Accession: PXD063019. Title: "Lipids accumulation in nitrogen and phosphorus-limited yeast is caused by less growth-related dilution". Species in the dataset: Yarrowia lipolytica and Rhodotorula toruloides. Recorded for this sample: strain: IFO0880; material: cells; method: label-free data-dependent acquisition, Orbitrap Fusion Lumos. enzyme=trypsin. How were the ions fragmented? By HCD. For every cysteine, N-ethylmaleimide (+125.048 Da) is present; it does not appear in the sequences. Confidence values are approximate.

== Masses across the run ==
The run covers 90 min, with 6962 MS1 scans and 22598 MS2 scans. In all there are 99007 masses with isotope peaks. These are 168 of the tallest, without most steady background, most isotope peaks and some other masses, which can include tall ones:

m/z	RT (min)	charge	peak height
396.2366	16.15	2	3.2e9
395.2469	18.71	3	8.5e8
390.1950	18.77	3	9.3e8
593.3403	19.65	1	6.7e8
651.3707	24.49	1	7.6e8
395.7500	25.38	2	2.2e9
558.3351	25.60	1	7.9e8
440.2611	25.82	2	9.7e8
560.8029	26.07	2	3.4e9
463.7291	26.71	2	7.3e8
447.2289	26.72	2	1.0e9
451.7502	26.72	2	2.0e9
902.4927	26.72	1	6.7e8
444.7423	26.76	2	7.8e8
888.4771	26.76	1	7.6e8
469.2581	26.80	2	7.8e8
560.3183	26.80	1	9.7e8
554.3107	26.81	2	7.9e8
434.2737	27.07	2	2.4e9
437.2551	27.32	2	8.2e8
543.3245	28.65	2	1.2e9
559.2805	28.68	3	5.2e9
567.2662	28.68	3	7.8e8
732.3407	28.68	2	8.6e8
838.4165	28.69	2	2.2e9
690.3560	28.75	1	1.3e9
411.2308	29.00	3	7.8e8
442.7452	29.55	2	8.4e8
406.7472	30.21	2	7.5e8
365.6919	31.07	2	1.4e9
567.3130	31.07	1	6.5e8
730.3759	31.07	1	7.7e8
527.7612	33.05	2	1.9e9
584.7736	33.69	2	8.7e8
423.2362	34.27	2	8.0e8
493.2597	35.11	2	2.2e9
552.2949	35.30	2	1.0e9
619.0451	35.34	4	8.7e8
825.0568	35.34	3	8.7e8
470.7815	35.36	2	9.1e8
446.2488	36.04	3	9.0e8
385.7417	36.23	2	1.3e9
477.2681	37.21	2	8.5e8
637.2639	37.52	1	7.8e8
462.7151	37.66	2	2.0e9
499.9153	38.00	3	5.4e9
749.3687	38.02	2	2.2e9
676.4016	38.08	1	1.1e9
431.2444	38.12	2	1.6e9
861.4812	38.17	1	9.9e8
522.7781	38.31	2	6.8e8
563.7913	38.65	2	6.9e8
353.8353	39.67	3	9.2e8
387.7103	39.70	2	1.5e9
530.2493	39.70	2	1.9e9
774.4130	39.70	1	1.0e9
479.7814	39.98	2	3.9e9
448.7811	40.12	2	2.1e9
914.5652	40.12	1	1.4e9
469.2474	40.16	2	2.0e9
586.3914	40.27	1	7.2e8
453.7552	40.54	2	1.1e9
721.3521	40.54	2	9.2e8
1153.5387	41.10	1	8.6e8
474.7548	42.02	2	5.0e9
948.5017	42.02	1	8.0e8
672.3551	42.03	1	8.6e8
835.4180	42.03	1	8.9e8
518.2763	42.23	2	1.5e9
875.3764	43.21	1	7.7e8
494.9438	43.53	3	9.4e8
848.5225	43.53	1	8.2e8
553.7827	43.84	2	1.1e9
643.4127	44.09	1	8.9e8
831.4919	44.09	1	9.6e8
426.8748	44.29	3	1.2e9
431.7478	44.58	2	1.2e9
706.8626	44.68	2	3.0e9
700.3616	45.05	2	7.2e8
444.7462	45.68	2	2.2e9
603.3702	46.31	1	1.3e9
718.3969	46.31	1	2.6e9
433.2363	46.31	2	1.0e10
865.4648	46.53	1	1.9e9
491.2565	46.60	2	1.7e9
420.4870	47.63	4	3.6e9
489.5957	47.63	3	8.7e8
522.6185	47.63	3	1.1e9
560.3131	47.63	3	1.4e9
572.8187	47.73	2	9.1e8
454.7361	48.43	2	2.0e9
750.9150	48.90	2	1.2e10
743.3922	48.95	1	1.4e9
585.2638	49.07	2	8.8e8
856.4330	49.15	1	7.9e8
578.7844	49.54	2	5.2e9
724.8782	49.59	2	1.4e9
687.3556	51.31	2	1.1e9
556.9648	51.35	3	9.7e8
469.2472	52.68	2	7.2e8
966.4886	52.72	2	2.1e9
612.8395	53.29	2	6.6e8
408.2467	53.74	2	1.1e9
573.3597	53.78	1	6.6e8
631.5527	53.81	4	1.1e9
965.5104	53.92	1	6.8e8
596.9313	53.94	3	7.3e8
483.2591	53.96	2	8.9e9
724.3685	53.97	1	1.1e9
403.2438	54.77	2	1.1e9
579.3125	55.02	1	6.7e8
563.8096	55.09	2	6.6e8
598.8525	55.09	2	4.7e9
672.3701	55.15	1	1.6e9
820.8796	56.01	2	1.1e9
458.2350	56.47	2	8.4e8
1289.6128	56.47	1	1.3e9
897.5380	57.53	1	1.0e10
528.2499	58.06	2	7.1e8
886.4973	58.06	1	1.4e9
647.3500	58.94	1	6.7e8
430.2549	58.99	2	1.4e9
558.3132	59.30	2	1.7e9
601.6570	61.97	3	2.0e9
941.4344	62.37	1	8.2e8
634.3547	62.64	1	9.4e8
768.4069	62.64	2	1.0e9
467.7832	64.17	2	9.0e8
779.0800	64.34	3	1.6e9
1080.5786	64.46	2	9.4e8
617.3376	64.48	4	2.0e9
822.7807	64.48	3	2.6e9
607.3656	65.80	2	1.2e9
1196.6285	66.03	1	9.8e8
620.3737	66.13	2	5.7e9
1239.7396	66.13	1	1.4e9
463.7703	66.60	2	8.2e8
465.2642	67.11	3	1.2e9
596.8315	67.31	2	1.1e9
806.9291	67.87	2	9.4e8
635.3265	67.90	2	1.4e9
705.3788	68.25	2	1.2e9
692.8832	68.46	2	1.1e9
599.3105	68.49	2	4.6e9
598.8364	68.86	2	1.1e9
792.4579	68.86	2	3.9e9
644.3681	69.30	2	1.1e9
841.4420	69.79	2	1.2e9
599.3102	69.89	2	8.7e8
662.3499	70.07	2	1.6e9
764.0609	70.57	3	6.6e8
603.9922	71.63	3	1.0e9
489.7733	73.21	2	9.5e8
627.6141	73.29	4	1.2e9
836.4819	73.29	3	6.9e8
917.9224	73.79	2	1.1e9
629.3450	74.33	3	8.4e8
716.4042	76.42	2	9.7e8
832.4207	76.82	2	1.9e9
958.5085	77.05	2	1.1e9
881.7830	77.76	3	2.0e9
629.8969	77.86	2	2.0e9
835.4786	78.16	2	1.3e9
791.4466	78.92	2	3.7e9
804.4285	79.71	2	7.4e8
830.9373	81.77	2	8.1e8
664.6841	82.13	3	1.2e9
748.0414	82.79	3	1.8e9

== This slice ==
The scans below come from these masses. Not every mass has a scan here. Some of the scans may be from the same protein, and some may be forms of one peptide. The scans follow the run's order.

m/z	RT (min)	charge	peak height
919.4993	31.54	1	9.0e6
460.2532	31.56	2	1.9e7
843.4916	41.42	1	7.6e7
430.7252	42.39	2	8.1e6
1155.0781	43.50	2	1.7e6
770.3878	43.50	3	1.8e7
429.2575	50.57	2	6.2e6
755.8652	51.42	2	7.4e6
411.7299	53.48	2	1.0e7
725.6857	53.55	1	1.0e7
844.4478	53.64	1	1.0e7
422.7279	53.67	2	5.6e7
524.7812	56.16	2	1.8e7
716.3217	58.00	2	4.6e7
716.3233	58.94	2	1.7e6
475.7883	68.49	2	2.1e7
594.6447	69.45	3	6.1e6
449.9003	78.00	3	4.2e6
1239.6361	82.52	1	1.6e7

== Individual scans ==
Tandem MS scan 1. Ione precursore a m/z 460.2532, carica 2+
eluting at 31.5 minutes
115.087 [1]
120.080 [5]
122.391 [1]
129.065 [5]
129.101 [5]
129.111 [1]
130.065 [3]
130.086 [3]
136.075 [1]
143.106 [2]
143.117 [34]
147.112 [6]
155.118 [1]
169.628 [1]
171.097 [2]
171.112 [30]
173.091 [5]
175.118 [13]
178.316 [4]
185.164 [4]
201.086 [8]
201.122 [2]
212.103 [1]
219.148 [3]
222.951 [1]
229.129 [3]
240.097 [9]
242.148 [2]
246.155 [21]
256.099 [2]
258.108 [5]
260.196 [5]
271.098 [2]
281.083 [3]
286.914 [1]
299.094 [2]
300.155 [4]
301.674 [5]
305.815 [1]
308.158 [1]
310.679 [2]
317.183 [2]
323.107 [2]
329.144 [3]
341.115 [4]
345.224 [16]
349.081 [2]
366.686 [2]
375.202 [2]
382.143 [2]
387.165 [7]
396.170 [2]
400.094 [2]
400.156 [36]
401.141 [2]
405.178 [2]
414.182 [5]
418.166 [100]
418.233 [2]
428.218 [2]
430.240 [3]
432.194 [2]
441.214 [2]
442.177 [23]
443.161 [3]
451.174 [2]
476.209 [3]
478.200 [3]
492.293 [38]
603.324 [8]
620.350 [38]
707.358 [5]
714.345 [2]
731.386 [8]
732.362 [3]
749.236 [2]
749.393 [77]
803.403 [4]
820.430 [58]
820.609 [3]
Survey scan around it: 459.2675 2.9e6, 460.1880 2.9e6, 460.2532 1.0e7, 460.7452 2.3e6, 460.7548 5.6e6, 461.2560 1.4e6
Annotated peaks: 120.080 = imm F, 143.117 = a2, 171.112 = b2, 173.091 = internal-AE-CO, 175.118 = y1, 201.086 = internal-AE, 229.129 = y2-NH3, 240.097 = internal-EQ-H2O, 246.155 = y2, 258.108 = internal-EQ, 300.155 = b3, 310.679 = y5++, 329.144 = internal-AEQ, 345.224 = y3, 366.686 = y6-NH3++, 375.202 = y6++, 387.165 = internal-EQF-H2O, 405.178 = internal-EQF, 492.293 = y4, 603.324 = y5-NH3, 620.350 = y5, 731.386 = y6-H2O, 732.362 = y6-NH3, 749.393 = y6, 803.403 = y7-NH3, 820.430 = y7
Interpretation: VAEQFVAR
ID confidence: 99%

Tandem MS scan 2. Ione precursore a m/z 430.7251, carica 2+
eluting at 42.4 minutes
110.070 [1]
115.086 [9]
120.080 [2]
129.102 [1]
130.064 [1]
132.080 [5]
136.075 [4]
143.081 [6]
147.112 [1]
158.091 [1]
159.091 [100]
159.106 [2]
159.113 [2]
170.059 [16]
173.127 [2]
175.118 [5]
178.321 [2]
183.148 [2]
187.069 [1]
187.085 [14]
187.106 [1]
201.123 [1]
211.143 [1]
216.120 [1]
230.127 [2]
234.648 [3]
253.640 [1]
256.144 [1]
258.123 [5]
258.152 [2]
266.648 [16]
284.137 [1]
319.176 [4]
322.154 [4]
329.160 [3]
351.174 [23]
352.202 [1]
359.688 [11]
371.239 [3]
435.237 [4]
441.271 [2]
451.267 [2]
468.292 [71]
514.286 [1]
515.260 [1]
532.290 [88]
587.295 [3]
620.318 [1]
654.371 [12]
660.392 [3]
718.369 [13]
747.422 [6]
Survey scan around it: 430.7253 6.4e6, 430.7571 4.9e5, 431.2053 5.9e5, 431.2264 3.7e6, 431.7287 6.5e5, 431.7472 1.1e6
Annotated peaks: 115.086 = a2, 143.081 = b2, 158.091 = y1-NH3, 159.091 = imm W, 175.118 = y1, 183.148 = internal-PI-CO, 211.143 = internal-PI, 230.127 = internal-AW-CO, 234.648 = y4-CH4SO++, 256.144 = internal-WP-CO, 258.123 = internal-AW, 266.648 = y4++, 284.137 = internal-WP, 322.154 = y2, 329.160 = b3, 351.174 = y5-NH3++, 359.688 = y5++, 371.239 = y3-CH4SO, 435.237 = y3, 468.292 = y4-CH4SO, 515.260 = y4-NH3, 532.290 = y4, 654.371 = y5-CH4SO, 718.369 = y5
Interpretation: AAWPIM(+15.99)R
ID confidence: 99%

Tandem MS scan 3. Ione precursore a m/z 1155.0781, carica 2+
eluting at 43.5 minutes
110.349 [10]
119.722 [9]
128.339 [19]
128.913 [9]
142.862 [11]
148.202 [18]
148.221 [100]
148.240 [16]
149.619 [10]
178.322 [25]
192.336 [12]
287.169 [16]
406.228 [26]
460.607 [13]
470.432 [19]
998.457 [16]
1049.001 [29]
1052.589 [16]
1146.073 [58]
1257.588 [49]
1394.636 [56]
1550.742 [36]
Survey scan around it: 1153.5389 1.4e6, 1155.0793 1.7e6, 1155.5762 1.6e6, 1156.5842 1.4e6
Annotated peaks: 406.228 = y4, 1049.001 = y21++, 1052.589 = b11, 1146.073 = prec-H2O++, 1257.588 = y12, 1394.636 = y13, 1550.742 = y15
Interpretation: IVTTSSAVGVHGNFGQANYSTAK
ID confidence: 60%
Could also be: something unlisted (40%)

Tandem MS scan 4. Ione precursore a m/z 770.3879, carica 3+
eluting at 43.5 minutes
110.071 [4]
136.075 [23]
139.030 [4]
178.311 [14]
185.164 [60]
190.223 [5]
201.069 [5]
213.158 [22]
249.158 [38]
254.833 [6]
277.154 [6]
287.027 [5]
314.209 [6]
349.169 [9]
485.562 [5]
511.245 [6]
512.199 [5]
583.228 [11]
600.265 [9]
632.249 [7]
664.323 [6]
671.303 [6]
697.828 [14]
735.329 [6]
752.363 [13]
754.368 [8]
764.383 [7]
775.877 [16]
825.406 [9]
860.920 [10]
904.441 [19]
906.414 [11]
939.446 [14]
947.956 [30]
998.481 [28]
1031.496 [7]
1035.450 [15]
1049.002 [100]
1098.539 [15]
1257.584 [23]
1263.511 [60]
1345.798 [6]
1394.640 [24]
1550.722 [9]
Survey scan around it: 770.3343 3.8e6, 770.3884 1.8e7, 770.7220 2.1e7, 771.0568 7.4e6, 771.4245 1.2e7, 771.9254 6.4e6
Annotated peaks: 110.071 = imm H, 136.075 = imm Y, 185.164 = a2, 213.158 = b2, 314.209 = b3, 697.828 = y13++, 754.368 = y7, 764.383 = prec-H2O+++, 775.877 = y15++, 825.406 = y16++, 860.920 = y17++, 904.441 = y18++, 939.446 = y9, 947.956 = y19++, 998.481 = y20++, 1049.002 = y21++, 1098.539 = y22++, 1257.584 = y12, 1394.640 = y13, 1550.722 = y15
Interpretation: IVTTSSAVGVHGNFGQANYSTAK
ID confidence: 99%

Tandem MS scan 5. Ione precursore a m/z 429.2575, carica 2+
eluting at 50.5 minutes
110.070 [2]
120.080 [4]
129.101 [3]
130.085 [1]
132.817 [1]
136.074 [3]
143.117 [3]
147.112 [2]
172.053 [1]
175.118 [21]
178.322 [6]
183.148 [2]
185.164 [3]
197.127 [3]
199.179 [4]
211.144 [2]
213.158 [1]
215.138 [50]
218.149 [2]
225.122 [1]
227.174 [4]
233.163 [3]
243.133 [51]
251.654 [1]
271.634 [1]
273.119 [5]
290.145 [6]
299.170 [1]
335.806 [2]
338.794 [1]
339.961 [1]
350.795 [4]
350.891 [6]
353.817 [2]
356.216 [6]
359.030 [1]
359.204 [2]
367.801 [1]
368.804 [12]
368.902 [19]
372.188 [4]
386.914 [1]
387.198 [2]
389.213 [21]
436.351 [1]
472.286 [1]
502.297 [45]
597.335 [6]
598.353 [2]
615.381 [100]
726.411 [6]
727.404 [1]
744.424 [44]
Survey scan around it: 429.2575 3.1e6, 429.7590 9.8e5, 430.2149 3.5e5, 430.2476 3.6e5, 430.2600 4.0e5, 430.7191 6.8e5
Annotated peaks: 175.118 = y1, 185.164 = internal-LV-CO, 199.179 = internal-IL-CO, 213.158 = internal-LV, 215.138 = a2, 225.122 = b2-H2O, 227.174 = internal-IL, 243.133 = b2, 251.654 = y4++, 273.119 = y2-NH3, 290.145 = y2, 356.216 = b3, 372.188 = y3-NH3, 389.213 = y3, 502.297 = y4, 598.353 = y5-NH3, 615.381 = y5, 726.411 = y6-H2O, 727.404 = y6-NH3, 744.424 = y6
Interpretation: IEILVDR
ID confidence: 95%

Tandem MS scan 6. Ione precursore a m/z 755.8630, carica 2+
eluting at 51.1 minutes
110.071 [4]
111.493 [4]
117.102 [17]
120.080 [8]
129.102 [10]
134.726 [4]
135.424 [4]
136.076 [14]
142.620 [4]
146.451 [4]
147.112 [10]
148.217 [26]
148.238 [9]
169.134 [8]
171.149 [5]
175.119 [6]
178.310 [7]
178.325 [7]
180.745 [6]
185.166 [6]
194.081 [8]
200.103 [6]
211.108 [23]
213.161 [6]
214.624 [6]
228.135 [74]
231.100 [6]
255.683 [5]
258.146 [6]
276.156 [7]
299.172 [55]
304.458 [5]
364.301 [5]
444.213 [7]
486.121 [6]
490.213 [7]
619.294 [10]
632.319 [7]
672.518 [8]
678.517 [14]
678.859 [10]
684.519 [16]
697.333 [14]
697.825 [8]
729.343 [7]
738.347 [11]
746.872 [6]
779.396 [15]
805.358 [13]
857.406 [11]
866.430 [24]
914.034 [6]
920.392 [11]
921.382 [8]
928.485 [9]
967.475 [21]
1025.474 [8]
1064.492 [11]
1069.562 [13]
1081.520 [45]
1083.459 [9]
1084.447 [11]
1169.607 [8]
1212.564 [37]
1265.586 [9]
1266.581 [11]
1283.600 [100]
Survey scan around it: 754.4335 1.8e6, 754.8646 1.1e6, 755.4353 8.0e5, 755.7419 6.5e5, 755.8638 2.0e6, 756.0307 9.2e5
Annotated peaks: 120.080 = imm F, 129.102 = y1-H2O, 147.112 = y1, 200.103 = internal-QA, 211.108 = b2-NH3, 228.135 = b2, 258.146 = y2-H2O, 276.156 = y2, 299.172 = b3, 697.333 = y12-H2O++, 697.825 = y12-NH3++, 779.396 = y6, 866.430 = y7, 967.475 = y8, 1064.492 = y9-NH3, 1081.520 = y9, 1212.564 = y10, 1265.586 = y11-H2O, 1266.581 = y11-NH3, 1283.600 = y11
Interpretation: VQAMNTSFENLEK
ID confidence: 99%

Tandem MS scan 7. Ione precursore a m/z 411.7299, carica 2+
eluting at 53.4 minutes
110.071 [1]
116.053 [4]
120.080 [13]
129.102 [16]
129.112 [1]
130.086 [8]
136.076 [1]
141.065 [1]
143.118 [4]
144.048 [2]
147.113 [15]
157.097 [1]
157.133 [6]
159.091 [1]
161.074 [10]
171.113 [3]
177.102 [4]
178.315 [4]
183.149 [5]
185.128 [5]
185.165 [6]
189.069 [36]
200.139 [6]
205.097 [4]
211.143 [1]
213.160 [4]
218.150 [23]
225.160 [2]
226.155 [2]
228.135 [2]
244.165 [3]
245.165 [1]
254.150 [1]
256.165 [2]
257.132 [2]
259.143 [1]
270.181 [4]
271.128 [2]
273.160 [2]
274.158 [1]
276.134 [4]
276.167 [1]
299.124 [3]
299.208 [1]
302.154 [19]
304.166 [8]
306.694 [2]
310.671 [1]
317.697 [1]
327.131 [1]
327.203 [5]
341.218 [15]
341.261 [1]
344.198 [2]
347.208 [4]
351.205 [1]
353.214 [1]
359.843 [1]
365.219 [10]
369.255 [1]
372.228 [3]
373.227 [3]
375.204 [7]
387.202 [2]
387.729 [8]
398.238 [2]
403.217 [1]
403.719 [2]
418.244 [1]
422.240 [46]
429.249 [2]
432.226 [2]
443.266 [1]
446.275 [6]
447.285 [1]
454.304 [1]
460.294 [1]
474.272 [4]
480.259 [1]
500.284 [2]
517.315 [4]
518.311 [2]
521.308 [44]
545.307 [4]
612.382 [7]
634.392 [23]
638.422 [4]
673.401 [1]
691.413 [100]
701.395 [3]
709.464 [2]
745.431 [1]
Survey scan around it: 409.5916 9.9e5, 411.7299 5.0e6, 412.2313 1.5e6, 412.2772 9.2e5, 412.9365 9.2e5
Annotated peaks: 120.080 = imm F, 129.102 = y1-H2O, 130.086 = y1-NH3, 143.118 = internal-GL-CO, 147.113 = y1, 157.097 = internal-VG, 161.074 = a2, 171.113 = internal-GL, 177.102 = internal-GF-CO, 185.165 = internal-LV-CO, 189.069 = b2, 200.139 = y2-H2O, 205.097 = internal-GF, 213.160 = internal-LV, 218.150 = y2, 270.181 = internal-GLV, 274.158 = a3, 276.134 = internal-GFA, 302.154 = b3, 304.166 = internal-VGF, 317.697 = y6++, 327.203 = internal-GLVG, 347.208 = y3-H2O, 365.219 = y3, 375.204 = internal-VGFA, 403.217 = prec-NH3++, 422.240 = y4, 521.308 = y5, 634.392 = y6, 691.413 = y7
Interpretation: MGLVGFAK
ID confidence: 99%

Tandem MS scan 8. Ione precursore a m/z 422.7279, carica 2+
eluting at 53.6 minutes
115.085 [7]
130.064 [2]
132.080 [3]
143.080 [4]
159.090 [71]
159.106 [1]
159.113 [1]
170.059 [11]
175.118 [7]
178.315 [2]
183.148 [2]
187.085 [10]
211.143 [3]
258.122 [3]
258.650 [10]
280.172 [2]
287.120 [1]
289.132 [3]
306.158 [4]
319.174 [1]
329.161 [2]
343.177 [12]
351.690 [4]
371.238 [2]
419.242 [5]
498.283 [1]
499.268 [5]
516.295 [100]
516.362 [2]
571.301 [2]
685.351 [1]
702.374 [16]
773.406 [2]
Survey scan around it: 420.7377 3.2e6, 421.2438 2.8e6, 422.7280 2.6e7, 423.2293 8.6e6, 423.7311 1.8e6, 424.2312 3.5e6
Relative to scan 2, the neutral mass is about 15.99 Da lighter. Shared peaks include scan 2's b2, b3 and y1. Shifted by that mass, divided by the ion's charge: that scan's y2 to 306.158, y3 to 419.242, y4 to 516.295, y4++ to 258.650, y5 to 702.374.
Annotated peaks: 115.085 = a2, 143.080 = b2, 159.090 = imm W, 175.118 = y1, 183.148 = internal-PI-CO, 211.143 = internal-PI, 258.122 = internal-AW, 258.650 = y4++, 289.132 = y2-NH3, 306.158 = y2, 329.161 = b3, 343.177 = y5-NH3++, 351.690 = y5++, 419.242 = y3, 498.283 = y4-H2O, 499.268 = y4-NH3, 516.295 = y4, 685.351 = y5-NH3, 702.374 = y5, 773.406 = y6
Interpretation: AAWPIMR
ID confidence: 99%

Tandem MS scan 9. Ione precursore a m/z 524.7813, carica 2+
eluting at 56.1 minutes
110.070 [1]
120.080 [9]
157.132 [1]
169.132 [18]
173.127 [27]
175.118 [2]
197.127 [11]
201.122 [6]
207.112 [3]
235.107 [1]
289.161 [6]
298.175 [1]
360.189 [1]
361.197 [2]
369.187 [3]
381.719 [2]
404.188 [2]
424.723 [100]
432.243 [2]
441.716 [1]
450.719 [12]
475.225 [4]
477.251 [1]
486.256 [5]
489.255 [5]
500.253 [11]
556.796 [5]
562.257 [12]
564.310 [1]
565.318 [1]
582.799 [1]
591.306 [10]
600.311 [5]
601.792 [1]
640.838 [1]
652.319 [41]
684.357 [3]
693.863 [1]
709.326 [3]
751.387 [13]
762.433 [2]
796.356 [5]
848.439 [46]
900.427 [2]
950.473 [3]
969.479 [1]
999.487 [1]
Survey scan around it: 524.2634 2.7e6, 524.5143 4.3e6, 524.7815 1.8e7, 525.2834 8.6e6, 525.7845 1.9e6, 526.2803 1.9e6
Annotated peaks: 169.132 = internal-PV-CO, 173.127 = a2, 175.118 = y1, 197.127 = internal-PV, 201.122 = b2, 298.175 = b3, 360.189 = internal-PVY, 361.197 = y2, 424.723 = y6++, 489.255 = y3, 652.319 = y4, 751.387 = y5, 848.439 = y6
Interpretation: SLPVYQWR
ID confidence: 99%
Another precursor seems to contribute: RFVGHTSDVLSVSFSADNR (4+, m/z 524.26): 289.161 = y2, 404.188 = y3, 475.225 = y4, 562.257 = y5, 709.326 = y6, 796.356 = y7, 900.427 = b8

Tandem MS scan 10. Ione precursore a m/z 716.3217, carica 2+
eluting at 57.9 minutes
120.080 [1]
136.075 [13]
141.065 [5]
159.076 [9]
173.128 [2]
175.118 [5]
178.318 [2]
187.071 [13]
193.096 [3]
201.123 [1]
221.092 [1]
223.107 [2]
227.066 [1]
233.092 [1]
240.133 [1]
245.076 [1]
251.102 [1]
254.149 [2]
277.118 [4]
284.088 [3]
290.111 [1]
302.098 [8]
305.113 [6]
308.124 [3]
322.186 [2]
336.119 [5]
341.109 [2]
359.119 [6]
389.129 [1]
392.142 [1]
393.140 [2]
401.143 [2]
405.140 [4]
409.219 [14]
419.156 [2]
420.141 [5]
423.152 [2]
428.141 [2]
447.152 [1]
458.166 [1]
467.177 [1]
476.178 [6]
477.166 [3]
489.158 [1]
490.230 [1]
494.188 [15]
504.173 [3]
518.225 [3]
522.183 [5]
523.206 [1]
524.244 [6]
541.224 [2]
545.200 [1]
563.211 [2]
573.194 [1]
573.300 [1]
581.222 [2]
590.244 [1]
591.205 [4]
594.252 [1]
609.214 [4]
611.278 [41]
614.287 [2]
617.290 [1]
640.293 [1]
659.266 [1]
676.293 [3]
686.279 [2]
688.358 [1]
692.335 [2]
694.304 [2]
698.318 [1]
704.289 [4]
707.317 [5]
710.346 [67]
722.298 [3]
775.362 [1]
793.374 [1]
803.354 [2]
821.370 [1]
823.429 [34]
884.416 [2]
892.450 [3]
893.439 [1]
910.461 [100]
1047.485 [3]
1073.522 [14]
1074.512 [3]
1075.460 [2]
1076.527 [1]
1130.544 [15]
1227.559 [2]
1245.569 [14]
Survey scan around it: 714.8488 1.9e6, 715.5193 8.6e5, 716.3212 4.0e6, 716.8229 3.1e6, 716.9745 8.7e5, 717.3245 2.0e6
Annotated peaks: 120.080 = imm F, 136.075 = imm Y, 159.076 = a2, 173.128 = internal-SI-CO, 175.118 = y1, 187.071 = b2, 193.096 = internal-GY-CO, 201.123 = internal-SI, 221.092 = internal-GY, 223.107 = internal-YS-CO, 227.066 = internal-ED-H2O, 233.092 = internal-YS-H2O, 245.076 = internal-ED, 251.102 = internal-YS, 284.088 = b3-H2O, 290.111 = internal-GYS-H2O, 302.098 = b3, 308.124 = internal-GYS, 322.186 = y2, 336.119 = internal-DGY, 341.109 = b4-H2O, 359.119 = b4, 409.219 = y3, 423.152 = internal-DGYS, 494.188 = a5, 504.173 = b5-H2O, 522.183 = b5, 524.244 = y4, 581.222 = a6, 591.205 = b6-H2O, 594.252 = y5-NH3, 609.214 = b6, 611.278 = y5, 614.287 = y11-H2O++, 692.335 = y6-H2O, 694.304 = a7, 704.289 = b7-H2O, 707.317 = prec-H2O++, 710.346 = y6, 722.298 = b7, 793.374 = a8, 803.354 = b8-H2O, 821.370 = b8, 823.429 = y7, 892.450 = y8-H2O, 893.439 = y8-NH3, 910.461 = y8, 1073.522 = y9, 1130.544 = y10, 1227.559 = y11-H2O, 1245.569 = y11
Interpretation: GEDGYSIVSDSFR
ID confidence: 99%

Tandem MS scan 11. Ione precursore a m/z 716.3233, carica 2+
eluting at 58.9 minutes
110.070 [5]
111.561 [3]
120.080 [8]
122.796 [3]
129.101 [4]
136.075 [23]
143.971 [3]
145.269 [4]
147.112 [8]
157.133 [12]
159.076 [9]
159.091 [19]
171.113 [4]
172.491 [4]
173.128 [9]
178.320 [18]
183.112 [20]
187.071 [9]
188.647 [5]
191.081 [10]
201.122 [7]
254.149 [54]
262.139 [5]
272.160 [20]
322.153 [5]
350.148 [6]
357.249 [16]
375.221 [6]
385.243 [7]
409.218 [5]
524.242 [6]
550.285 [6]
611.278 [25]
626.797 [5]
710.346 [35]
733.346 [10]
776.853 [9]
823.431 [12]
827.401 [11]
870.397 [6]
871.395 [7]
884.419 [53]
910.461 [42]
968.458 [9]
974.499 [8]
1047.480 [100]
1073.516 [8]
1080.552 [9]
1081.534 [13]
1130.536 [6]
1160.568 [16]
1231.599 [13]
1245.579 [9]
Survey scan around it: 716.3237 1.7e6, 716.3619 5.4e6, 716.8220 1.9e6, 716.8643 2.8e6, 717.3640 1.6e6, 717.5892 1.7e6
Same precursor as scan 10. The peaks in common include scan 10's y4, y5, y6, y7, y8, y9, y10 and y11.
Annotated peaks: 120.080 = imm F, 136.075 = imm Y, 159.076 = a2, 187.071 = b2, 409.218 = y3, 524.242 = y4, 611.278 = y5, 710.346 = y6, 823.431 = y7, 910.461 = y8, 1073.516 = y9, 1130.536 = y10, 1245.579 = y11
Interpretation: GEDGYSIVSDSFR
ID confidence: 99%

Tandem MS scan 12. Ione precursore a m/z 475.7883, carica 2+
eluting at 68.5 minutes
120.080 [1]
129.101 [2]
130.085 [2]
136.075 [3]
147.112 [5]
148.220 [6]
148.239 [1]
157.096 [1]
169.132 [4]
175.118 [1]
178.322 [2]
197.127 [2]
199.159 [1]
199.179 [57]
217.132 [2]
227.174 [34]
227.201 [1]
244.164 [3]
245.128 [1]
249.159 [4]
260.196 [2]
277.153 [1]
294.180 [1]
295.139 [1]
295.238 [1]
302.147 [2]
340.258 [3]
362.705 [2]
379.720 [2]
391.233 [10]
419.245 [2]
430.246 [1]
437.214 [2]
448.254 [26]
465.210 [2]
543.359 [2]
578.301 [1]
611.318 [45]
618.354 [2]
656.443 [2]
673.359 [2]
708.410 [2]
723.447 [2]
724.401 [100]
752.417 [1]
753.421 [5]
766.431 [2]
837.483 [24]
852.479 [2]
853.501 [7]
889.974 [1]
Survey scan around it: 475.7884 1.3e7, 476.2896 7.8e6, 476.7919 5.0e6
Annotated peaks: 120.080 = imm F, 129.101 = y1-H2O, 130.085 = y1-NH3, 136.075 = imm Y, 147.112 = y1, 199.179 = a2, 217.132 = internal-PF-CO, 227.174 = b2, 245.128 = internal-PF, 277.153 = y2-NH3, 294.180 = y2, 302.147 = internal-GPF, 340.258 = b3, 362.705 = y6++, 391.233 = y3, 419.245 = y7++, 430.246 = y4-H2O, 448.254 = y4, 465.210 = internal-YGPF, 611.318 = y5, 724.401 = y6, 837.483 = y7
Interpretation: LLIYGPFK
ID confidence: 99%

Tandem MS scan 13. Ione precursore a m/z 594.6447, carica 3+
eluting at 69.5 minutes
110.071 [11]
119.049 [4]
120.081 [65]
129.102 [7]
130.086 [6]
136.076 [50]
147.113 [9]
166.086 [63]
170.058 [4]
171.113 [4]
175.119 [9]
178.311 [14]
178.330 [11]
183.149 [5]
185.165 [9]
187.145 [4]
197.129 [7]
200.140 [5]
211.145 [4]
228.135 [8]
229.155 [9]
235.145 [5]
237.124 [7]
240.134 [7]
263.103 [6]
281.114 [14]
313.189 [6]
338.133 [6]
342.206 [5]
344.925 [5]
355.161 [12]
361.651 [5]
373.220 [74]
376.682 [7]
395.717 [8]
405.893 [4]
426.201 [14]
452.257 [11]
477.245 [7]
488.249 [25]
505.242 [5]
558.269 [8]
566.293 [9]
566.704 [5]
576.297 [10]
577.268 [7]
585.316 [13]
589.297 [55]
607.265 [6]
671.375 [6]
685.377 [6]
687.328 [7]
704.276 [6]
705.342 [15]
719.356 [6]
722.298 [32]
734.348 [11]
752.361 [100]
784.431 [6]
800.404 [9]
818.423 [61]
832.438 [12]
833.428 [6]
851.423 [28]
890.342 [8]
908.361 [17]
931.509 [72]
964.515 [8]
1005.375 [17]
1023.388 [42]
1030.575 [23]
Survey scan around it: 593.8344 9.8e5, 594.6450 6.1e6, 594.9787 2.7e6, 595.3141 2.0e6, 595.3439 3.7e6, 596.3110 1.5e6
Annotated peaks: 110.071 = imm H, 120.081 = imm F, 136.076 = imm Y, 175.119 = y1, 373.220 = y3, 376.682 = y6++, 488.249 = y4, 558.269 = b5, 589.297 = y5, 687.328 = b6-H2O, 705.342 = b6, 734.348 = y6-H2O, 752.361 = y6, 818.423 = b7, 851.423 = y7, 931.509 = b8, 964.515 = y8, 1030.575 = b9
Interpretation: VFSHSFILVYTDPTR
ID confidence: 99%

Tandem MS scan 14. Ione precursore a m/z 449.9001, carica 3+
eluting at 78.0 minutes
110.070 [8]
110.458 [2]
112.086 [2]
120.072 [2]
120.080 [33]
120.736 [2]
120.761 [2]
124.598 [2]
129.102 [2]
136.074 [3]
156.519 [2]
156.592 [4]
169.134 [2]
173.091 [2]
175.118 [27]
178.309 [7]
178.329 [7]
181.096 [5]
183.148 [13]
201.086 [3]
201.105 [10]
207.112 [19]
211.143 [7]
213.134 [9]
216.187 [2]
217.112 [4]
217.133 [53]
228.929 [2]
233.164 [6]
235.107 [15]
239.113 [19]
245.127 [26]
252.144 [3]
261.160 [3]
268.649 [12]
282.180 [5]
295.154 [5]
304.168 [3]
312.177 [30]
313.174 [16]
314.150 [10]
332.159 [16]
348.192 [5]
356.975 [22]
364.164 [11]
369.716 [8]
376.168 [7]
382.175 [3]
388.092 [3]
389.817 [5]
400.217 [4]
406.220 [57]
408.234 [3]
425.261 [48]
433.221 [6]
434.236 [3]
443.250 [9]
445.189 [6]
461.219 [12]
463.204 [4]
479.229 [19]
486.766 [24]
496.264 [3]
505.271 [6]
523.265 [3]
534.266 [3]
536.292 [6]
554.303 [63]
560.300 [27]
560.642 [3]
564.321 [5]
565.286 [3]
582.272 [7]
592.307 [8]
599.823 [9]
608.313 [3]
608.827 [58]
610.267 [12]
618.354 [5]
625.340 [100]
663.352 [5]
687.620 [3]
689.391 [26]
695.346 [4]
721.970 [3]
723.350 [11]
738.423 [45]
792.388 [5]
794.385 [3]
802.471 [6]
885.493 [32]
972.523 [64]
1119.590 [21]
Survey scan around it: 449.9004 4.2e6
Annotated peaks: 110.070 = imm H, 112.086 = imm R-NH3, 120.080 = imm F, 156.592 = y2++, 173.091 = internal-AE-CO, 175.118 = y1, 201.086 = internal-AE, 201.105 = a2, 207.112 = internal-FS-CO, 213.134 = y3++, 217.133 = internal-PF-CO, 233.164 = internal-FL-CO, 235.107 = internal-FS, 245.127 = internal-PF, 261.160 = internal-FL, 268.649 = y4-H2O++, 295.154 = y2-NH3, 304.168 = y5-H2O++, 312.177 = y2, 313.174 = y5++, 314.150 = internal-PFS-H2O, 332.159 = internal-PFS, 348.192 = internal-SFL, 364.164 = internal-FSF-H2O, 369.716 = y6++, 376.168 = b3, 382.175 = internal-FSF, 406.220 = y10+++, 408.234 = y3-NH3, 425.261 = y3, 443.250 = y7++, 445.189 = b4-H2O, 463.204 = b4, 479.229 = internal-PFSF, 486.766 = y8++, 536.292 = y4-H2O, 554.303 = y4, 560.300 = y9++, 582.272 = a5, 599.823 = y10-H2O++, 608.313 = y5-NH3, 608.827 = y10++, 610.267 = b5, 625.340 = y5, 663.352 = internal-PFSFLA, 723.350 = b6, 738.423 = y6, 794.385 = b7, 885.493 = y7, 972.523 = y8, 1119.590 = y9
Interpretation: MPFSFLAELHR
ID confidence: 99%

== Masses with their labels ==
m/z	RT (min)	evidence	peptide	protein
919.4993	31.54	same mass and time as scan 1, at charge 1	VAEQFVAR	RHTO0S03e04060g1_1 (A0A061ALV1)
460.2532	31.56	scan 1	VAEQFVAR	RHTO0S03e04060g1_1 (A0A061ALV1)
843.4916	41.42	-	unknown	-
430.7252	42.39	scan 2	AAWPIM(+15.99)R	Putative multifunctional beta-oxidation protein (A0A2S9ZWJ2)
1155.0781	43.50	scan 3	IVTTSSAVGVHGNFGQANYSTAK (uncertain)	Putative multifunctional beta-oxidation protein (A0A2S9ZWJ2), if the peptide is right
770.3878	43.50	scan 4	IVTTSSAVGVHGNFGQANYSTAK	Putative multifunctional beta-oxidation protein (A0A2S9ZWJ2)
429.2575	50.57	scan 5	IEILVDR	Synaptobrevin homolog YKT6 (A0A061ALR9)
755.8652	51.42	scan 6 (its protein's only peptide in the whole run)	VQAMNTSFENLEK	V-type proton ATPase subunit a (A0A2T0A6V0) (rests on one peptide)
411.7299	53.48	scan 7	MGLVGFAK	Putative multifunctional beta-oxidation protein (A0A2S9ZWJ2)
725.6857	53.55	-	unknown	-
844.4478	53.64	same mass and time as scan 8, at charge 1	AAWPIMR	Putative multifunctional beta-oxidation protein (A0A2S9ZWJ2)
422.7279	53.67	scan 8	AAWPIMR	Putative multifunctional beta-oxidation protein (A0A2S9ZWJ2)
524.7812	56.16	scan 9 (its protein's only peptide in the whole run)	SLPVYQWR	RNA helicase (A0A061AD61) (rests on one peptide)
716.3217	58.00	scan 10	GEDGYSIVSDSFR	RHTO0S03e04060g1_1 (A0A061ALV1)
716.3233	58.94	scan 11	GEDGYSIVSDSFR	RHTO0S03e04060g1_1 (A0A061ALV1)
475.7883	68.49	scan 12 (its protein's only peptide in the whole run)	LLIYGPFK	Methyltransferase domain-containing protein (A0A0K3CFT1) (rests on one peptide)
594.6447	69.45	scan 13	VFSHSFILVYTDPTR	a variant or close relative of RHTO0S03e04060g1_1 (A0A061ALV1)
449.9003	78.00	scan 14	MPFSFLAELHR	Synaptobrevin homolog YKT6 (A0A061ALR9)
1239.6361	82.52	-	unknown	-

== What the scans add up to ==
- Scans 1, 10, 11 and 13: 3 peptides of RHTO0S03e04060g1_1 (RHTO0S_03e04060g, A0A061ALV1) or of its close relatives.
- Scans 2, 4, 7 and 8: 3 peptides of Putative multifunctional beta-oxidation protein (AAT19DRAFT_11362, A0A2S9ZWJ2). These scans cover residues 125-131, 161-168 and 435-457 of its 890 residues. Scan 3 may belong here too.
- Scans 5 and 14: 2 peptides of Synaptobrevin homolog YKT6 (RHTO0S_01e04940g, A0A061ALR9). These scans cover residues 74-84 and 154-160 of its 218 residues.